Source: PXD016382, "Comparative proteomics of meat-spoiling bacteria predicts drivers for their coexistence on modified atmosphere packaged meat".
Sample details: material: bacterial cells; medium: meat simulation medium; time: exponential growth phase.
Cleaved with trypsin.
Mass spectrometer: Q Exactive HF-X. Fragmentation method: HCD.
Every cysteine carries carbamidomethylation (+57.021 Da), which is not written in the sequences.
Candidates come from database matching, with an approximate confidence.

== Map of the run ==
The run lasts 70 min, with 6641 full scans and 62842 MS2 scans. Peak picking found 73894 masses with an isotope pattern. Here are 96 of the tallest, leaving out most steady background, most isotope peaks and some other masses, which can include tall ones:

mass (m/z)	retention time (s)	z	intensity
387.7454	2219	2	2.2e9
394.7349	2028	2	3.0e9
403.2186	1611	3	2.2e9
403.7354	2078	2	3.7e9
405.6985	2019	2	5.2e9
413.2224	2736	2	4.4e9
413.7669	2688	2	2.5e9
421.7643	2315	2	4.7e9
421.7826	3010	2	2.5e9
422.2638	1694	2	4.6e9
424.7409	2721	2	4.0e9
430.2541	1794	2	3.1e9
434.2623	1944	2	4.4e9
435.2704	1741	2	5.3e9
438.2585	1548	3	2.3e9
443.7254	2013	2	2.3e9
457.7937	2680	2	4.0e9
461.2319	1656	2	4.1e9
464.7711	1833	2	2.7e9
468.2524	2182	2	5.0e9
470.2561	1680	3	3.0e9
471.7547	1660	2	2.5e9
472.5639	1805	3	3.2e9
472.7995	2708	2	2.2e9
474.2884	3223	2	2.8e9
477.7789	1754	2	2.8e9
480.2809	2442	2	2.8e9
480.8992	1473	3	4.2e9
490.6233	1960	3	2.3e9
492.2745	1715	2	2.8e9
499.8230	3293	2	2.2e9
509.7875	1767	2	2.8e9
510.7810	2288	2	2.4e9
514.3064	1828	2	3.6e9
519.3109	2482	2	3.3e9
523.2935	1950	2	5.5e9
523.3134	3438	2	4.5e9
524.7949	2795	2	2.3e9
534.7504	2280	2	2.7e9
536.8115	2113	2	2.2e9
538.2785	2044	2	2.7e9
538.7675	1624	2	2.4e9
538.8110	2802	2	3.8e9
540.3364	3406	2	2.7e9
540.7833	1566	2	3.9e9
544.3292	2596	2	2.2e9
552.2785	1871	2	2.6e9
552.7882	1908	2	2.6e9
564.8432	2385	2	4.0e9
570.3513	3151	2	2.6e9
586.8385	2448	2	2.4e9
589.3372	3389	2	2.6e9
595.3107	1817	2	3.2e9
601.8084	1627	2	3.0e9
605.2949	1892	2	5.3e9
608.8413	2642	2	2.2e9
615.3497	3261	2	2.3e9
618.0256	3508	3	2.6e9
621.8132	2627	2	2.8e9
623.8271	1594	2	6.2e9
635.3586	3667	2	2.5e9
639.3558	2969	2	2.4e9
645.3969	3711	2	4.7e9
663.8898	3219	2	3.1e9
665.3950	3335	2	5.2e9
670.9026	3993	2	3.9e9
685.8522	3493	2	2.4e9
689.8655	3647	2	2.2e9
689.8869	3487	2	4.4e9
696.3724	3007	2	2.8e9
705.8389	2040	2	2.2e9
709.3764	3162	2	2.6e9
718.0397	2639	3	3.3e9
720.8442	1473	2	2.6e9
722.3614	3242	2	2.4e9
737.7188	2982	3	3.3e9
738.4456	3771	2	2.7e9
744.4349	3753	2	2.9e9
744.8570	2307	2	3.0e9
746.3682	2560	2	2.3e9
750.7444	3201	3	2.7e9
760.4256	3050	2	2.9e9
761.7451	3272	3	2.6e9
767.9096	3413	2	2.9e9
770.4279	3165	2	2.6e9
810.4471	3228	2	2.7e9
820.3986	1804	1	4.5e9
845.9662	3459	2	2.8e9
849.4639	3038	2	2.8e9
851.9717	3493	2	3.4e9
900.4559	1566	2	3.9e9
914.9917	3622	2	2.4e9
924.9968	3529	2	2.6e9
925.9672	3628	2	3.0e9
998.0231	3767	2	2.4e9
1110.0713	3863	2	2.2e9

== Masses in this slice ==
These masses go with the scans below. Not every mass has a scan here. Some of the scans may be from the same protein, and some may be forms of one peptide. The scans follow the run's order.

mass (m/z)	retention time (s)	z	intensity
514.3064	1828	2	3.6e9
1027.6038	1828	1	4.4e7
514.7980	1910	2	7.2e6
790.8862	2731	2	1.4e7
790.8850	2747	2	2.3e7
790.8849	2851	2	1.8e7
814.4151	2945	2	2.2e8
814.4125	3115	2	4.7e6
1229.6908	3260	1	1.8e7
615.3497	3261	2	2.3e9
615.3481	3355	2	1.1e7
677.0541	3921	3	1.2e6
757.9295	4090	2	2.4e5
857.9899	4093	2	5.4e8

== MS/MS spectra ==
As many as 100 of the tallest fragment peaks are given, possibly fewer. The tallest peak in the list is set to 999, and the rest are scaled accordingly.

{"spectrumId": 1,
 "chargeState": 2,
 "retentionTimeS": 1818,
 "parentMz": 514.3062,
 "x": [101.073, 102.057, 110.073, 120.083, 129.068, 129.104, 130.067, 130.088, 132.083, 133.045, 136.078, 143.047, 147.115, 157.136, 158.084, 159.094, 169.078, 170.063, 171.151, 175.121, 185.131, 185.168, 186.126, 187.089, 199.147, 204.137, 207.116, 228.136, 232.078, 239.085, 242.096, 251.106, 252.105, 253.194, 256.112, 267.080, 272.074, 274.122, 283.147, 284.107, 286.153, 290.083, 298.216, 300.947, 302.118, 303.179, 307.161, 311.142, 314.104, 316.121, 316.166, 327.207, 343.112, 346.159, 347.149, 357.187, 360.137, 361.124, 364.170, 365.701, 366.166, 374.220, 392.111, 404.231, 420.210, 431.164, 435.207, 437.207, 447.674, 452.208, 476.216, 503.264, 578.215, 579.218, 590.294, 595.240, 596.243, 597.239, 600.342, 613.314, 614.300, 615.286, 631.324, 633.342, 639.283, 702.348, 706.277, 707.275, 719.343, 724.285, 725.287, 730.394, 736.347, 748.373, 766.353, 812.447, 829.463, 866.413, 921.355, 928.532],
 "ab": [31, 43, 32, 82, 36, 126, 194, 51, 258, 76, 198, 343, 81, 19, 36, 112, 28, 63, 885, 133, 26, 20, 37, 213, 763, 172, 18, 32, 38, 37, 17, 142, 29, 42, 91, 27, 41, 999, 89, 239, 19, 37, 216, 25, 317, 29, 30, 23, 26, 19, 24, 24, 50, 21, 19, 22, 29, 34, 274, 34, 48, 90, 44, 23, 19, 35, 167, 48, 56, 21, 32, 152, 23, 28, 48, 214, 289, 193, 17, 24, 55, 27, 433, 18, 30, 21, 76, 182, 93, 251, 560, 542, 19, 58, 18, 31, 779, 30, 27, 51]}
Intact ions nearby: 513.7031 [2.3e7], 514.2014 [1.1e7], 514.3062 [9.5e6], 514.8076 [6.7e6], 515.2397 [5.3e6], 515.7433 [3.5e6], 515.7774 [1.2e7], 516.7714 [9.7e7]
Leading candidate: VVVVQEAQR (confident)
Protein: Alpha-ketoacid dehydrogenase subunit beta (RAK27_16745, A0AAW9KDU2)
Peak annotations: 101.073 immonium Q | 102.057 immonium E | 171.151 a2 | 175.121 y1 | 199.147 b2 | 286.153 y2-NH3 | 298.216 b3 | 303.179 y2 | 307.161 y5-H2O 2+ | 316.166 y5 2+ | 327.207 internal-VVQ | 365.701 y6 2+ | 374.220 y3 | 503.264 y4 | 613.314 y5-H2O | 614.300 y5-NH3 | 631.324 y5 | 730.394 y6 | 829.463 y7 | 928.532 y8
Probably co-isolated: DWECACGK, charge 2, m/z 513.20; its peaks: 147.115 y1 | 204.137 y2 | 302.118 b2 | 364.170 y3 | 431.164 b3 | 435.207 y4 | 595.240 y5 | 724.285 y6

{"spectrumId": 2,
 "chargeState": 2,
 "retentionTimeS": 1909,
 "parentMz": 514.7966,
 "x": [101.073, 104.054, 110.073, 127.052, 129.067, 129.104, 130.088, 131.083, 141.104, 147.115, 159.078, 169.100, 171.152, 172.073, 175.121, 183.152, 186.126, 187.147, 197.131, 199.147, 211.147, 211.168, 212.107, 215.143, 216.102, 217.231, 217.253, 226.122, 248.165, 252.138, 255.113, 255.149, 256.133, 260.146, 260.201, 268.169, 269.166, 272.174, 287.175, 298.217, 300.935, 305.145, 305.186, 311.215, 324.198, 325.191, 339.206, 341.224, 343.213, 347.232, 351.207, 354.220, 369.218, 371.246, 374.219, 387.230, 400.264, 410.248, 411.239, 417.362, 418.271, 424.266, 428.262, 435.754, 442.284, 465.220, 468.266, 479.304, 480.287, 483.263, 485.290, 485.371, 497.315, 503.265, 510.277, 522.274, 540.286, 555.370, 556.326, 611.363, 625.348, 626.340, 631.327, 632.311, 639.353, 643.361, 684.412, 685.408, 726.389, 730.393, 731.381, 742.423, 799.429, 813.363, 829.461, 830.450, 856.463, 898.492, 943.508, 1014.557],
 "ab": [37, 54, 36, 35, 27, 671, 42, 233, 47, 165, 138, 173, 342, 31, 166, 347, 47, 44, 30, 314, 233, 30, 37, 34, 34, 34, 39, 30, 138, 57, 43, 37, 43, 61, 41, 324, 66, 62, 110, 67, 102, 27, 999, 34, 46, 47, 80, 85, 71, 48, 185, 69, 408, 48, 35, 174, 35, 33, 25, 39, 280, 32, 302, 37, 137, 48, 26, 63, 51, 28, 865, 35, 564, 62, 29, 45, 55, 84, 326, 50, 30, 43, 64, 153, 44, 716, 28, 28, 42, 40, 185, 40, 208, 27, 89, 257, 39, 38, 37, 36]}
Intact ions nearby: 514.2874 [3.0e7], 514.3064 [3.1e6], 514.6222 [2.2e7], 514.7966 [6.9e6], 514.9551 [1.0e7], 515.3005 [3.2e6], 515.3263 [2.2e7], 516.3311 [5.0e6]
Compared with scan 1, the neutral mass is about 0.98 Da heavier. The peaks in common include scan 1's b2, b3, y1, y3 and y4. Shifted by that mass: that scan's y5 to 632.311, y6 to 731.381, y7 to 830.450.
Leading candidate: VVVVQ[Deamidated]EAQR (fairly confident)
Protein: Alpha-ketoacid dehydrogenase subunit beta (RAK27_16745, A0AAW9KDU2)
Peak annotations: 101.073 immonium Q | 171.152 a2 | 175.121 y1 | 199.147 b2 | 252.138 y4 2+ | 298.217 b3 | 374.219 y3 | 503.265 y4 | 632.311 y5 | 731.381 y6 | 830.450 y7

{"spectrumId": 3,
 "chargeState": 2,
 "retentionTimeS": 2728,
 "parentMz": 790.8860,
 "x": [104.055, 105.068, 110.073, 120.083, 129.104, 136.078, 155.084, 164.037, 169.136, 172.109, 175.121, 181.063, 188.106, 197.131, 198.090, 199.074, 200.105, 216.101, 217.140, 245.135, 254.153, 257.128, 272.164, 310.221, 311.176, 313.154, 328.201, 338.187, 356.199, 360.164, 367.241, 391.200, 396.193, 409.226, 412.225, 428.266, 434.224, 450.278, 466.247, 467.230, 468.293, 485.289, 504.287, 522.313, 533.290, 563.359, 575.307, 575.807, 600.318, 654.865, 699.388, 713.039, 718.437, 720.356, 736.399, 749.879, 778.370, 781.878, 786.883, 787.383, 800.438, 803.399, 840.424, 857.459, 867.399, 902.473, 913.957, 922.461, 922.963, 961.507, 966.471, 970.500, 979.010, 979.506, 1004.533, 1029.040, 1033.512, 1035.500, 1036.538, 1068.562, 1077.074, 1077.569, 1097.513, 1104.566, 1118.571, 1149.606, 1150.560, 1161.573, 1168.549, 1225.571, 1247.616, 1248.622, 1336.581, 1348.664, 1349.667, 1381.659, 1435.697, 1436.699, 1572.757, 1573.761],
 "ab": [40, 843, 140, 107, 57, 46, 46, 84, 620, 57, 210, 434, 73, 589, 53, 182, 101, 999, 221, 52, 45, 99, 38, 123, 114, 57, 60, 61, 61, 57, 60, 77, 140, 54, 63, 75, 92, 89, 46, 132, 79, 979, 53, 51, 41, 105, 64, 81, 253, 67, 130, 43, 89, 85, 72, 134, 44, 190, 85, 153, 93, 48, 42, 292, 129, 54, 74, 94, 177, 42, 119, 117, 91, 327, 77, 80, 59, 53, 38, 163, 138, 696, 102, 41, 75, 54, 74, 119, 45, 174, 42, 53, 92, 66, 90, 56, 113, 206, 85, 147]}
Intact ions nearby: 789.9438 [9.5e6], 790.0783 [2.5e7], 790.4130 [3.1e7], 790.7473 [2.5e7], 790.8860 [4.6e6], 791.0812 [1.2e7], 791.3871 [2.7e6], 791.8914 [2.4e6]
Leading candidate: QAGVGAMVM[Oxidation]SEISER (fairly confident)
Protein: Alpha-ketoacid dehydrogenase subunit beta (RAK27_16745, A0AAW9KDU2)
Peak annotations: 104.055 immonium M | 172.109 a2 | 175.121 y1 | 200.105 b2 | 257.128 b3 | 328.201 a4 | 338.187 b4-H2O | 356.199 b4 | 391.200 y3 | 396.193 b5-NH3 | 466.247 b6-H2O | 467.230 b6-NH3 | 504.287 y4 | 720.356 y6 | 781.878 p-H2O 2+ | 803.399 y7-CH4SO | 867.399 y7 | 902.473 y8-CH4SO | 966.471 y8 | 1033.512 y9-CH4SO | 1097.513 y9 | 1161.573 y11-CH4SO | 1168.549 y10 | 1225.571 y11 | 1381.659 y13

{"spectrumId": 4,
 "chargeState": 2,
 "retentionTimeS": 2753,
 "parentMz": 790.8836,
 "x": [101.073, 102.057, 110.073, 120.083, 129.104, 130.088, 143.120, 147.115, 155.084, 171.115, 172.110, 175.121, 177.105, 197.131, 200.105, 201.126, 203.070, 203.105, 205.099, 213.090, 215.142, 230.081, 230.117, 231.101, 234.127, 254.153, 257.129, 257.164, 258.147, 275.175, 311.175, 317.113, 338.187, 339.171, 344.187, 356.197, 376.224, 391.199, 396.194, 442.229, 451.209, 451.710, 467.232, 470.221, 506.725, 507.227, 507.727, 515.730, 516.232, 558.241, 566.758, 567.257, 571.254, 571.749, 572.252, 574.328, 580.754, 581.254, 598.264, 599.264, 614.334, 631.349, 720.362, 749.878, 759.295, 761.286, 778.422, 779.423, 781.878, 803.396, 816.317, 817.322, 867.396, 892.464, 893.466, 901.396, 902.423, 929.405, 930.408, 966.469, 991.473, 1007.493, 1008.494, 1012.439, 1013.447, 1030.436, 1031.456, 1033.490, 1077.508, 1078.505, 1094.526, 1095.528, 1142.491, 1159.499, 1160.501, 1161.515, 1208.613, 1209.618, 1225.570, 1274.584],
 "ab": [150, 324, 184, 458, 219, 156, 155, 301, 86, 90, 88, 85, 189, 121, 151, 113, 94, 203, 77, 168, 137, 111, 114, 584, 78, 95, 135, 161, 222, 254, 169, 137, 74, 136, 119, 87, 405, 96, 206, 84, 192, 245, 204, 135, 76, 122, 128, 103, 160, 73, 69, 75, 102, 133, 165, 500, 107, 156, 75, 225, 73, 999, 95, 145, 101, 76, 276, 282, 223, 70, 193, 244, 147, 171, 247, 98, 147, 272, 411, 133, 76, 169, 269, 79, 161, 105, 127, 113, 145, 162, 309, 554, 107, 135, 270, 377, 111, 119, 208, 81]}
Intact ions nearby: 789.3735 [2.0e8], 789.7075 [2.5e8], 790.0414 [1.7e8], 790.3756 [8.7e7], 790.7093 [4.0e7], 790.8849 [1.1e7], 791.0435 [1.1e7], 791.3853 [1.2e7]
The same precursor as scan 3 and at about the same time. Recurring here: scan 3's b3, b4, y1, y3, y6, y7, y8 and y11.
Leading candidate: QAGVGAMVM[Oxidation]SEISER (confident)
Protein: Alpha-ketoacid dehydrogenase subunit beta (RAK27_16745, A0AAW9KDU2)
Peak annotations: 101.073 a1 | 102.057 immonium E | 172.110 a2 | 175.121 y1 | 200.105 b2 | 257.129 b3 | 338.187 b4-H2O | 339.171 b4-NH3 | 356.197 b4 | 391.199 y3 | 396.194 b5-NH3 | 467.232 b6-NH3 | 720.362 y6 | 781.878 p-H2O 2+ | 803.396 y7-CH4SO | 867.396 y7 | 966.469 y8 | 1225.570 y11
Probably co-isolated: GFQHECGITELSDNFGPTTQK, charge 3, m/z 789.37; its peaks: 147.115 y1 | 205.099 b2 | 275.175 y2 | 376.224 y3 | 470.221 b4 | 574.328 y5 | 599.264 b5 | 631.349 y6 | 759.295 b6 | 778.422 y7 | 816.317 b7 | 892.464 y8 | 929.405 b8 | 1007.493 y9 | 1094.526 y10 | 1159.499 b10

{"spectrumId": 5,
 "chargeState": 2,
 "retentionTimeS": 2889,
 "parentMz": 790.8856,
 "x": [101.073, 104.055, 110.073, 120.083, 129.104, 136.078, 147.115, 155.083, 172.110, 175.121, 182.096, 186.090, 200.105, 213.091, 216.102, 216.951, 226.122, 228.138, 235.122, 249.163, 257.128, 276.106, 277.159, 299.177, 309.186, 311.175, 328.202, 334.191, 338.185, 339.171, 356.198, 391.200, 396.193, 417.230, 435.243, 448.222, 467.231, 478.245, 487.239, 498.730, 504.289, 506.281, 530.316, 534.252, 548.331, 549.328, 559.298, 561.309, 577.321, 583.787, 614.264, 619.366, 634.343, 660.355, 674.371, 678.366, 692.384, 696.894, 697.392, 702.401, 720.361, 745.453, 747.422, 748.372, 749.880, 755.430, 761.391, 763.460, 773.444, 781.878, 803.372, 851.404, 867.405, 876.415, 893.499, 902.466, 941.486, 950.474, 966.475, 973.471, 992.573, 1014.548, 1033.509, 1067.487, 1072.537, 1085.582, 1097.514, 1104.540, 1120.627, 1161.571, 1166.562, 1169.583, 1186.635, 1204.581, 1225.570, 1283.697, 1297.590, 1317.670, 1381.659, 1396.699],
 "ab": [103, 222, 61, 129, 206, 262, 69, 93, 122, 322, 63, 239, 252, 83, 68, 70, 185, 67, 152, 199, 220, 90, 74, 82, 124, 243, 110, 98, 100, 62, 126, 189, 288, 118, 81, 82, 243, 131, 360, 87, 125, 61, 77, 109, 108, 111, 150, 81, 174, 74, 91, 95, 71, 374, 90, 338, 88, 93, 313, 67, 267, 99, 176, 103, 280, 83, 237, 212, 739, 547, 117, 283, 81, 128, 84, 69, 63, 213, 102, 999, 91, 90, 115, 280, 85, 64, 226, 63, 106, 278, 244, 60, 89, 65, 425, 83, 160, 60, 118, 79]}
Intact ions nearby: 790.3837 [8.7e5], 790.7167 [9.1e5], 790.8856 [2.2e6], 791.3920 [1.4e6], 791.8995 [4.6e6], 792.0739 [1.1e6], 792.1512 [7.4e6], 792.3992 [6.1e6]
The same precursor as scan 3, but 3 min later. A modification may sit on another residue here, which would move the fragments between the two sites. The peaks in common include scan 3's b4, y1, y3, y4, y6, y9, y11 and y13.
Leading candidate: QAGVGAM[Oxidation]VMSEISER (confident)
Protein: Alpha-ketoacid dehydrogenase subunit beta (RAK27_16745, A0AAW9KDU2)
Peak annotations: 101.073 a1 | 104.055 immonium M | 172.110 a2 | 175.121 y1 | 182.096 b2-H2O | 200.105 b2 | 228.138 internal-AGV | 257.128 b3 | 276.106 internal-GAM[Oxidation] | 328.202 a4 | 338.185 b4-H2O | 339.171 b4-NH3 | 356.198 b4 | 391.200 y3 | 396.193 b5-NH3 | 467.231 b6-NH3 | 504.289 y4 | 614.264 b7-NH3 | 720.361 y6 | 781.878 p-H2O 2+ | 851.404 y7 | 950.474 y8 | 1033.509 y9-CH4SO | 1097.514 y9 | 1161.571 y11-CH4SO | 1225.570 y11 | 1317.670 y13-CH4SO | 1381.659 y13
Probably co-isolated: GQLYQVQGSGIYLR, charge 2, m/z 791.43; its peaks: 186.090 b2 | 299.177 b3 | 893.499 y8 | 1120.627 y10 | 1283.697 y11

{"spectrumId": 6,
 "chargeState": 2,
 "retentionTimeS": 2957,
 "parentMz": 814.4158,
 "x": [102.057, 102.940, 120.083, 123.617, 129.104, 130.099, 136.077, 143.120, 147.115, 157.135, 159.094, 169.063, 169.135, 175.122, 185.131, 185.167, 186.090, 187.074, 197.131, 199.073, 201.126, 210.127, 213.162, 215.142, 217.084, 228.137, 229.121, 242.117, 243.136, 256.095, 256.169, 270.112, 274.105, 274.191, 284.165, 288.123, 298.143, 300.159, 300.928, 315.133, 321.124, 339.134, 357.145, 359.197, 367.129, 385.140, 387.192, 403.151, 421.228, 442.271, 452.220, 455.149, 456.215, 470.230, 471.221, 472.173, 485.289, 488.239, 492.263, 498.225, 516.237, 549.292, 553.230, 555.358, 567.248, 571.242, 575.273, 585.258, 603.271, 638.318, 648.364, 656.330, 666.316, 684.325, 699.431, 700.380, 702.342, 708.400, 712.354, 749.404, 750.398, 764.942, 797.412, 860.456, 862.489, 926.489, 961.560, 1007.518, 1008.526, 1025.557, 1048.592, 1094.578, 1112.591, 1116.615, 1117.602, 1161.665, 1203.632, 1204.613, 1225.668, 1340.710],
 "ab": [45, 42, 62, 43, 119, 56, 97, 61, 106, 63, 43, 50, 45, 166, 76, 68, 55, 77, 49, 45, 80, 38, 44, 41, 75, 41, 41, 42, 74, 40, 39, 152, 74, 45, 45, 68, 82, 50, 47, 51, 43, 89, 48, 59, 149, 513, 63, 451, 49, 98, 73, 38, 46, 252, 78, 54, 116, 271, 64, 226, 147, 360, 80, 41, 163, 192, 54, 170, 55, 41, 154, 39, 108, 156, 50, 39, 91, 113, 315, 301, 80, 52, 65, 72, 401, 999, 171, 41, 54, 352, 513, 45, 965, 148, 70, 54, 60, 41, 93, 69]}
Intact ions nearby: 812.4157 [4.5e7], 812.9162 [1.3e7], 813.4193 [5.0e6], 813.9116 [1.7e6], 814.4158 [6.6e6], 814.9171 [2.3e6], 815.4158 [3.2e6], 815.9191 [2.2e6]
Leading candidate: EGTDISVITYGAM[Oxidation]VR (confident)
Protein: Alpha-ketoacid dehydrogenase subunit beta (RAK27_16745, A0AAW9KDU2)
Peak annotations: 102.057 a1 | 136.077 immonium Y | 169.063 b2-H2O | 175.122 y1 | 185.167 internal-VI-CO | 187.074 b2 | 197.131 internal-IT-H2O | 199.073 internal-TD-H2O | 201.126 internal-IS | 213.162 internal-VI | 215.142 internal-IT | 217.084 internal-TD | 229.121 internal-DI | 256.095 internal-GTD-H2O | 270.112 b3-H2O | 274.105 internal-GTD | 274.191 y2 | 288.123 b3 | 385.140 b4-H2O | 387.192 internal-GTDI | 403.151 b4 | 421.228 y3 | 485.289 y5-CH4SO | 488.239 a5 | 492.263 y4 | 498.225 b5-H2O | 516.237 b5 | 549.292 y5 | 575.273 a6 | 585.258 b6-H2O | 603.271 b6 | 684.325 b7-H2O | 702.342 b7 | 712.354 y6 | 749.404 y7-CH4SO | 797.412 b8-H2O | 862.489 y8-CH4SO | 926.489 y8 | 961.560 y9-CH4SO | 1008.526 y9-NH3 | 1025.557 y9 | 1048.592 y10-CH4SO | 1094.578 y10-H2O | 1112.591 y10 | 1225.668 y11 | 1340.710 y12

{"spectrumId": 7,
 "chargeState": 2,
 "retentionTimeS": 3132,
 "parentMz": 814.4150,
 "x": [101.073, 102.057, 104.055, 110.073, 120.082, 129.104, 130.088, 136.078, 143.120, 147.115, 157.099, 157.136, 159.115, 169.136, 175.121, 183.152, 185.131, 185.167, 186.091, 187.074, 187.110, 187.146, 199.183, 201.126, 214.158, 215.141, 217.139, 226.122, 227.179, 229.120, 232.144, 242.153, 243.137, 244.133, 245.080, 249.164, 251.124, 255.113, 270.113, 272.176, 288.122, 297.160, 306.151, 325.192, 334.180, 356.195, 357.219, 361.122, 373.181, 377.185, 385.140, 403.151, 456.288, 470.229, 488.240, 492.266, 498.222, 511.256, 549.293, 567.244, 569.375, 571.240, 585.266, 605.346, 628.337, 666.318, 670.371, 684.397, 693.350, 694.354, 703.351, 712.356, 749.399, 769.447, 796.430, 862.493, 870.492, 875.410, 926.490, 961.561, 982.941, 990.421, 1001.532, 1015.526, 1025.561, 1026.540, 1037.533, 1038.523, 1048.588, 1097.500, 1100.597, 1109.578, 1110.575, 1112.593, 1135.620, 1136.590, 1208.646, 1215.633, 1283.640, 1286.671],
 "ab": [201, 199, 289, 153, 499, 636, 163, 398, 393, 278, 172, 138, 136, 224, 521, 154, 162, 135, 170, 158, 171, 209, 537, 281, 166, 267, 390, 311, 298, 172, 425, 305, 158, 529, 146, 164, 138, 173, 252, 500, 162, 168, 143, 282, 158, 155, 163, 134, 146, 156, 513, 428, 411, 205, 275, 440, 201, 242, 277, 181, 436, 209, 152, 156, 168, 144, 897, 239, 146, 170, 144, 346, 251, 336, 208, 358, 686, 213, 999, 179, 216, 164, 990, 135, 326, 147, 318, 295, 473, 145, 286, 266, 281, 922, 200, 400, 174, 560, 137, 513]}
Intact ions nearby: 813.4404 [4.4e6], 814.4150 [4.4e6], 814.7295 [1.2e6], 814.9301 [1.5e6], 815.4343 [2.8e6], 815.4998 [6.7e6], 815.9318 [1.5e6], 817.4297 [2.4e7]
Same precursor as scan 6, but 3 min later. Recurring here: that scan's b4, y1, y4, y5, y6, y8, y9 and y10.
Leading candidate: EGTDISVITYGAM[Oxidation]VR (confident)
Protein: Alpha-ketoacid dehydrogenase subunit beta (RAK27_16745, A0AAW9KDU2)
Peak annotations: 102.057 a1 | 104.055 immonium M | 136.078 immonium Y | 175.121 y1 | 187.074 b2 | 270.113 b3-H2O | 288.122 b3 | 385.140 b4-H2O | 403.151 b4 | 492.266 y4 | 498.222 b5-H2O | 549.293 y5 | 585.266 b6-H2O | 712.356 y6 | 862.493 y8-CH4SO | 926.490 y8 | 961.561 y9-CH4SO | 1025.561 y9 | 1048.588 y10-CH4SO | 1112.593 y10 | 1208.646 y11-NH3

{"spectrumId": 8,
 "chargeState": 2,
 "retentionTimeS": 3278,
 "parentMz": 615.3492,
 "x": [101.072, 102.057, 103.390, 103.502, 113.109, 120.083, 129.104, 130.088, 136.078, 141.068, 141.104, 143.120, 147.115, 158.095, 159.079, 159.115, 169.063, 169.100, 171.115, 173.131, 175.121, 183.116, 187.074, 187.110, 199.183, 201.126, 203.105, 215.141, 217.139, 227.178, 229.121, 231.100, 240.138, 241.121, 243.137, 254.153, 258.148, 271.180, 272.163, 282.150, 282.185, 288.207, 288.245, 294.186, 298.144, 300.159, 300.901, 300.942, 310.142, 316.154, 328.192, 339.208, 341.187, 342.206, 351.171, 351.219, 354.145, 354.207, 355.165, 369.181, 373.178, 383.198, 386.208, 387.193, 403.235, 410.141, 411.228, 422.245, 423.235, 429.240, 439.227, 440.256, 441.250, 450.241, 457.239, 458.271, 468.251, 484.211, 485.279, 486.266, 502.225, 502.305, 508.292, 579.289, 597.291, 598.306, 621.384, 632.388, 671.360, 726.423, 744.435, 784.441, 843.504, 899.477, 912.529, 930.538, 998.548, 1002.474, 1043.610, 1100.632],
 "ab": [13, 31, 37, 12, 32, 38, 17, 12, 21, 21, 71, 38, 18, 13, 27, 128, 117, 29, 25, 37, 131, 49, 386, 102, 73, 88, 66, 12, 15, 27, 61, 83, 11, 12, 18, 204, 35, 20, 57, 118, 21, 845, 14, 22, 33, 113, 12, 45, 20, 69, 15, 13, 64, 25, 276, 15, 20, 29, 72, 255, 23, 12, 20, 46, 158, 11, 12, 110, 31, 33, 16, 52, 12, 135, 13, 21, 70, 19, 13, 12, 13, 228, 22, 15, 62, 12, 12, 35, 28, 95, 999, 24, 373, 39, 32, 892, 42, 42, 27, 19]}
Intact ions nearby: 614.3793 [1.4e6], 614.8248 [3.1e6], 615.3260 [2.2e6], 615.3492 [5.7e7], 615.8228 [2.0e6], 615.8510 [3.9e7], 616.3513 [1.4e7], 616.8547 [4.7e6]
Leading candidate: EGISVEIVDLR (confident)
Protein: Alpha-ketoacid dehydrogenase subunit beta (RAK27_16745, A0AAW9KDU2)
Peak annotations: 102.057 a1 | 143.120 internal-GI-CO | 158.095 y1-NH3 | 159.079 a2 | 159.115 internal-SV-CO | 169.063 b2-H2O | 169.100 internal-SV-H2O | 171.115 internal-GI | 173.131 internal-IS-CO | 175.121 y1 | 183.116 internal-IS-H2O | 187.074 b2 | 187.110 internal-SV | 201.126 internal-IS | 215.141 internal-EI-CO | 229.121 internal-VE | 240.138 internal-GIS-H2O | 243.137 internal-EI | 258.148 internal-GIS | 271.180 y2-NH3 | 272.163 a3 | 282.150 b3-H2O | 288.207 y2 | 298.144 internal-SVE-H2O | 300.159 b3 | 316.154 internal-SVE | 328.192 internal-IVD | 342.206 internal-VEI | 369.181 b4-H2O | 386.208 y3-NH3 | 387.193 b4 | 403.235 y3 | 429.240 internal-ISVE | 468.251 b5-H2O | 485.279 y4-NH3 | 486.266 b5 | 502.305 y4 | 597.291 b6-H2O | 726.423 y6-H2O | 744.435 y6 | 843.504 y7 | 912.529 y8-H2O | 930.538 y8

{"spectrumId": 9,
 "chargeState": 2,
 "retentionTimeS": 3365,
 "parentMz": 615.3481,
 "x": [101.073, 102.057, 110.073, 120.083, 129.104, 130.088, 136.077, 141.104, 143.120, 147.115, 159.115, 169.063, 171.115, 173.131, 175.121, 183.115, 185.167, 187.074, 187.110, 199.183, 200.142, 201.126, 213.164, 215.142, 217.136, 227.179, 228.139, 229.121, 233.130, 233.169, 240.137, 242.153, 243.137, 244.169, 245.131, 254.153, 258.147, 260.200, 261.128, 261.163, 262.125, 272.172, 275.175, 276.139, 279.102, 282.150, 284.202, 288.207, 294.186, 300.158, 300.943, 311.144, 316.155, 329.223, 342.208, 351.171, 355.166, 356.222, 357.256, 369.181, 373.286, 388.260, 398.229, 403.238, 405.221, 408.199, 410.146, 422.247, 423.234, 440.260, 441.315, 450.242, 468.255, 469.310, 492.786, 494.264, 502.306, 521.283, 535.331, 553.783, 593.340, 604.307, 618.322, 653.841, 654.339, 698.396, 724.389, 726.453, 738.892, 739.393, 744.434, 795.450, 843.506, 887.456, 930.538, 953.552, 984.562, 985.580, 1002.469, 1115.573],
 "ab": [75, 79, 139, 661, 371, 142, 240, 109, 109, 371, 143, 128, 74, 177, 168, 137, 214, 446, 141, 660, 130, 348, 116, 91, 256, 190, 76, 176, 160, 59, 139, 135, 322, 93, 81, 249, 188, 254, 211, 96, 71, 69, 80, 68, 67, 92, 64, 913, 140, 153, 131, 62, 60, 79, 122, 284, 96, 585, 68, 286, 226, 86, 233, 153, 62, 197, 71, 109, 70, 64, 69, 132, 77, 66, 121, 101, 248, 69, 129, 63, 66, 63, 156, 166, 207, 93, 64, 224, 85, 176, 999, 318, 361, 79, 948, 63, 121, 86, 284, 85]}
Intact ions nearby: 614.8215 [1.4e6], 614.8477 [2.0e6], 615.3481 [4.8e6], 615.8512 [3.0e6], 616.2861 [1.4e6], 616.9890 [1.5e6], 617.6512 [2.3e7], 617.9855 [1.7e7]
The same precursor as scan 8. The peaks in common include that scan's b3, y1, y2, y3, y4, y6, y7 and y8.
Leading candidate: EGISVEIVDLR (confident)
Protein: Alpha-ketoacid dehydrogenase subunit beta (RAK27_16745, A0AAW9KDU2)
Peak annotations: 102.057 a1 | 169.063 b2-H2O | 175.121 y1 | 187.074 b2 | 282.150 b3-H2O | 288.207 y2 | 300.158 b3 | 316.155 internal-SVE | 342.208 internal-VEI | 369.181 b4-H2O | 403.238 y3 | 468.255 b5-H2O | 502.306 y4 | 744.434 y6 | 843.506 y7 | 930.538 y8
Probably co-isolated: VTGVFLTHGHADAIGALPYFLQK, charge 4, m/z 614.59; its peaks: 147.115 y1 | 201.126 b2 | 258.147 b3 | 275.175 y2 | 388.260 y3 | 535.331 y4 | 698.396 y5 | 795.450 y6

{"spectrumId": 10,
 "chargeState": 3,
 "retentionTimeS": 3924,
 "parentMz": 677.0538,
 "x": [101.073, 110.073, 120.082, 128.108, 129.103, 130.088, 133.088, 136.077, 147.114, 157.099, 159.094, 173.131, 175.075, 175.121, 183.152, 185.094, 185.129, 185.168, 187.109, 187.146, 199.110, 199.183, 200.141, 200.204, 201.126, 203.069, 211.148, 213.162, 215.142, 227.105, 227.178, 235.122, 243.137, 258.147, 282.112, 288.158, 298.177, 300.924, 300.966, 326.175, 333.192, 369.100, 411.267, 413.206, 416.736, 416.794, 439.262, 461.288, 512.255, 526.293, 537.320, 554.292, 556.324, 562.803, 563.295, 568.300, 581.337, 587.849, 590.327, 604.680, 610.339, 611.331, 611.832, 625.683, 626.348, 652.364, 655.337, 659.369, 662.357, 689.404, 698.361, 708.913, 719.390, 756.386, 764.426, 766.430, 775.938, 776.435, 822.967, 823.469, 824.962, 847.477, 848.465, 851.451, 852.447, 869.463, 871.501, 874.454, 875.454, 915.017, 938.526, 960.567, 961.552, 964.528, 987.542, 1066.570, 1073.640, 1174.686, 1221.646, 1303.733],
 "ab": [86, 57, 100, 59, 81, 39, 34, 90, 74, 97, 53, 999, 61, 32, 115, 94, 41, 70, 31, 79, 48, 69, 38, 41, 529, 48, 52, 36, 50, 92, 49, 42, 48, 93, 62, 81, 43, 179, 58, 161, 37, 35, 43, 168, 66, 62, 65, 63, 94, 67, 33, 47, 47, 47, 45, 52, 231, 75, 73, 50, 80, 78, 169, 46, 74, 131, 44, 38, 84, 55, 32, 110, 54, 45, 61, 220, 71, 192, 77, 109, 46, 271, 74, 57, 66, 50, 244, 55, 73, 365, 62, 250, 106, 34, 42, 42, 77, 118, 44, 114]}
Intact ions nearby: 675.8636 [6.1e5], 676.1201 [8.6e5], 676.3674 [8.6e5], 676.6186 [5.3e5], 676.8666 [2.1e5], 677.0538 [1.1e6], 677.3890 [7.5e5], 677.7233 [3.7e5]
Leading candidate: TVSPLDIETIIASVEKTGR (confident)
Protein: Alpha-ketoacid dehydrogenase subunit beta (RAK27_16745, A0AAW9KDU2)
Peak annotations: 157.099 internal-SP-CO | 173.131 a2 | 175.121 y1 | 183.152 internal-PL-CO | 185.094 internal-SP | 185.129 internal-IA | 187.109 internal-VS | 187.146 internal-TI-CO | 199.183 internal-II-CO | 201.126 b2 | 211.148 internal-PL | 215.142 internal-TI | 227.178 internal-II | 243.137 internal-IE | 258.147 internal-EK | 288.158 b3 | 298.177 internal-SPL | 326.175 internal-PLD | 333.192 y3 | 439.262 internal-PLDI | 461.288 y4 | 537.320 y10 2+ | 568.300 internal-PLDIE | 581.337 y16 3+ | 587.849 y11 2+ | 590.327 y5 | 652.364 y12 2+ | 689.404 y6 | 708.913 y13 2+ | 766.430 y14 2+ | 776.435 y7 | 822.967 y15 2+ | 823.469 y15 2+ isotope | 847.477 y8 | 871.501 y16 2+ | 915.017 y17 2+ | 960.567 y9 | 1073.640 y10 | 1174.686 y11 | 1303.733 y12
Probably co-isolated: DSPLWDLPEVLITPHISGVAEHFK, charge 4, m/z 675.87; its peaks: 147.114 y1 | 203.069 b2 | 413.206 b4 | 874.454 y8 | 987.542 y9 | 1221.646 y11

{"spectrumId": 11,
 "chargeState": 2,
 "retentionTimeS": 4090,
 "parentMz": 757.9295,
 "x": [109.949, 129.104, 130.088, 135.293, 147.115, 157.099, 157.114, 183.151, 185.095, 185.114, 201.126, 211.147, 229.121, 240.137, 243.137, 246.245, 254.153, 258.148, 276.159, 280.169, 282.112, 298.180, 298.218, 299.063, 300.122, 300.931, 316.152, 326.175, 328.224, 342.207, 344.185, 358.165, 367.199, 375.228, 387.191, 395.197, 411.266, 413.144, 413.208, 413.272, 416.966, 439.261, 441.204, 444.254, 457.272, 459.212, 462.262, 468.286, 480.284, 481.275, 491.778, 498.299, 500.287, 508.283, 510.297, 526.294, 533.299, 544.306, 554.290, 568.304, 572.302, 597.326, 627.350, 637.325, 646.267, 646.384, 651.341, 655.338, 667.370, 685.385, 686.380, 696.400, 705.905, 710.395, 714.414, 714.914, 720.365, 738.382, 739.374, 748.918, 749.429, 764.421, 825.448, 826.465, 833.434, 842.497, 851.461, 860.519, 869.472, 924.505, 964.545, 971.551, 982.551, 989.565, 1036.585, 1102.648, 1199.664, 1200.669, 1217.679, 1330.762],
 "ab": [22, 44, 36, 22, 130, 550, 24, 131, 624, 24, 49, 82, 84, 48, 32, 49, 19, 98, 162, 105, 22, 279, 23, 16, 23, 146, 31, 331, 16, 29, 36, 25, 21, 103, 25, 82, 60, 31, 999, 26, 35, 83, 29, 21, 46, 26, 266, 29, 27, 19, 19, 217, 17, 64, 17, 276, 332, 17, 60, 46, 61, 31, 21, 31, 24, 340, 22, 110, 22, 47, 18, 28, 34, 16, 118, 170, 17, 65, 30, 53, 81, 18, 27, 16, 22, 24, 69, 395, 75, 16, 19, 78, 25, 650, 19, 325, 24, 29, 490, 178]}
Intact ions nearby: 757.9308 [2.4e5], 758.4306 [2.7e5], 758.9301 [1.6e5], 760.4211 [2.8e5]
Leading candidate: SPLDIETIIASVEK (confident)
Protein: Alpha-ketoacid dehydrogenase subunit beta (RAK27_16745, A0AAW9KDU2)
Peak annotations: 129.104 y1-H2O | 130.088 y1-NH3 | 147.115 y1 | 157.099 a2 | 183.151 internal-PL-CO | 185.095 b2 | 201.126 internal-LD-CO | 211.147 internal-PL | 229.121 internal-LD | 243.137 internal-IE | 258.148 y2-H2O | 276.159 y2 | 280.169 b3-H2O | 298.180 b3 | 298.218 internal-IIA | 316.152 internal-SVE | 326.175 internal-PLD | 328.224 internal-TII | 342.207 internal-LDI | 344.185 internal-IET | 358.165 internal-DIE | 375.228 y3 | 387.191 internal-ASVE | 395.197 b4-H2O | 413.208 b4 | 439.261 internal-PLDI | 444.254 y4-H2O | 457.272 internal-IETI | 459.212 internal-DIET | 462.262 y4 | 498.299 a5 | 508.283 b5-H2O | 526.294 b5 | 533.299 y5 | 568.304 internal-PLDIE | 637.325 b6-H2O | 646.384 y6 | 655.338 b6 | 705.905 y13-NH3 2+ | 714.414 y13 2+ | 714.914 y13 2+ isotope | 738.382 b7-H2O | 748.918 p-H2O 2+ | 851.461 b8-H2O | 860.519 y8 | 869.472 b8 | 964.545 b9-H2O | 971.551 y9-H2O | 982.551 b9 | 989.565 y9 | 1102.648 y10 | 1199.664 y11-H2O | 1200.669 y11-H2O isotope | 1217.679 y11 | 1330.762 y12

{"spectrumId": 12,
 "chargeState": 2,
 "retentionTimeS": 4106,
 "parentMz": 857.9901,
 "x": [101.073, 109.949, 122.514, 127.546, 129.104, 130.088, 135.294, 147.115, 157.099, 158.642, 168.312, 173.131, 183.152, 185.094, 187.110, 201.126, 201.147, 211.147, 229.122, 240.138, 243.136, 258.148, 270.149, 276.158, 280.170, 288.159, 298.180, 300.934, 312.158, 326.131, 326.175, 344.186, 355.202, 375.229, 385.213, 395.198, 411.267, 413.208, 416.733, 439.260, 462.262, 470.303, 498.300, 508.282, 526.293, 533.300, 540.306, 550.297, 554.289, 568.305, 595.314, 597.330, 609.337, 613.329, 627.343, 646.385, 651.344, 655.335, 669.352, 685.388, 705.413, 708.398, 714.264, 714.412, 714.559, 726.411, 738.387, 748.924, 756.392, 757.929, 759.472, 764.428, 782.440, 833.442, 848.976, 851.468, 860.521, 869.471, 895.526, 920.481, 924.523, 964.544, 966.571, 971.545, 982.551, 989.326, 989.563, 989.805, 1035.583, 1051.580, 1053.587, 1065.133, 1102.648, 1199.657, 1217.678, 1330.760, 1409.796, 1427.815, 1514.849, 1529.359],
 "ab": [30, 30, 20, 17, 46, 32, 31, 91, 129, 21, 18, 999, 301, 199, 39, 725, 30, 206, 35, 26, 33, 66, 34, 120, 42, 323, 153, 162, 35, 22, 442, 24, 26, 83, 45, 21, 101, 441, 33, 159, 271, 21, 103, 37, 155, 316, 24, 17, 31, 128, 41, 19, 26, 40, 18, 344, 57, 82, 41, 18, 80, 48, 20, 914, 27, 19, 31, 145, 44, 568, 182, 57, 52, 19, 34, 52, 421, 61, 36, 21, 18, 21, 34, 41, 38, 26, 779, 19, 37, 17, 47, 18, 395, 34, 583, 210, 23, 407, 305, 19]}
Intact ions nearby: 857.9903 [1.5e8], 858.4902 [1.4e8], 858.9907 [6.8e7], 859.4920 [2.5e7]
Relative to scan 11, this peptide measures about 200.12 Da heavier. Recurring here: scan 11's y5, y6, y8, y9, y10, y11, y12 and y13 2+. Shifted by that mass: scan 11's b2 to 385.213 (b4 here), b3 to 498.300 (b5 here), b4 to 613.329 (b6 here), b5 to 726.411 (b7 here).
Leading candidate: TVSPLDIETIIASVEK (confident)
Protein: Alpha-ketoacid dehydrogenase subunit beta (RAK27_16745, A0AAW9KDU2)
Peak annotations: 129.104 y1-H2O | 130.088 y1-NH3 | 147.115 y1 | 157.099 internal-SP-CO | 173.131 a2 | 183.152 internal-PL-CO | 185.094 internal-SP | 187.110 internal-VS | 201.126 b2 | 211.147 internal-PL | 229.122 internal-LD | 243.136 internal-IE | 258.148 y2-H2O | 270.149 b3-H2O | 276.158 y2 | 280.170 internal-SPL-H2O | 288.159 b3 | 298.180 internal-SPL | 326.175 internal-PLD | 344.186 internal-IET | 375.229 y3 | 385.213 b4 | 413.208 internal-SPLD | 439.260 internal-PLDI | 462.262 y4 | 470.303 a5 | 498.300 b5 | 533.300 y5 | 568.305 internal-PLDIE | 595.314 b6-H2O | 609.337 y11 2+ | 613.329 b6 | 646.385 y6 | 669.352 internal-PLDIET | 705.413 y13-H2O 2+ | 708.398 b7-H2O | 714.412 y13 2+ | 726.411 b7 | 748.924 y14-H2O 2+ | 757.929 y14 2+ | 759.472 y7 | 848.976 p-H2O 2+ | 860.521 y8 | 971.545 y9-H2O | 989.563 y9 | 1051.580 b10-H2O | 1102.648 y10 | 1199.657 y11-H2O | 1217.678 y11 | 1330.760 y12 | 1409.796 y13-H2O | 1427.815 y13 | 1514.849 y14

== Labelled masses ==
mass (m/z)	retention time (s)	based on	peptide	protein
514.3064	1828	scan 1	VVVVQEAQR	Alpha-ketoacid dehydrogenase subunit beta (A0AAW9KDU2)
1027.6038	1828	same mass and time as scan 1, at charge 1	VVVVQEAQR	Alpha-ketoacid dehydrogenase subunit beta (A0AAW9KDU2)
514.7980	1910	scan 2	VVVVQ[Deamidated]EAQR	Alpha-ketoacid dehydrogenase subunit beta (A0AAW9KDU2)
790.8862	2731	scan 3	QAGVGAMVM[Oxidation]SEISER	Alpha-ketoacid dehydrogenase subunit beta (A0AAW9KDU2)
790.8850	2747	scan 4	QAGVGAMVM[Oxidation]SEISER	Alpha-ketoacid dehydrogenase subunit beta (A0AAW9KDU2)
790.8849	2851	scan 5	QAGVGAM[Oxidation]VMSEISER	Alpha-ketoacid dehydrogenase subunit beta (A0AAW9KDU2)
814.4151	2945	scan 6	EGTDISVITYGAM[Oxidation]VR	Alpha-ketoacid dehydrogenase subunit beta (A0AAW9KDU2)
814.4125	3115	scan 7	EGTDISVITYGAM[Oxidation]VR	Alpha-ketoacid dehydrogenase subunit beta (A0AAW9KDU2)
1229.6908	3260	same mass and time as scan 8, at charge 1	EGISVEIVDLR	Alpha-ketoacid dehydrogenase subunit beta (A0AAW9KDU2)
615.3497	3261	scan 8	EGISVEIVDLR	Alpha-ketoacid dehydrogenase subunit beta (A0AAW9KDU2)
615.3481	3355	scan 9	EGISVEIVDLR	Alpha-ketoacid dehydrogenase subunit beta (A0AAW9KDU2)
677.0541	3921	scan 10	TVSPLDIETIIASVEKTGR	Alpha-ketoacid dehydrogenase subunit beta (A0AAW9KDU2)
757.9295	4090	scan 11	SPLDIETIIASVEK	Alpha-ketoacid dehydrogenase subunit beta (A0AAW9KDU2)
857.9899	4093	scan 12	TVSPLDIETIIASVEK	Alpha-ketoacid dehydrogenase subunit beta (A0AAW9KDU2)

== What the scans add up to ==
- Scans 1, 2, 3, 4, 5, 6, 7, 8, 9, 10, 11 and 12: 7 peptides of Alpha-ketoacid dehydrogenase subunit beta (RAK27_16745, A0AAW9KDU2). These scans cover residues 201-215 and 227-280 of its 325 residues.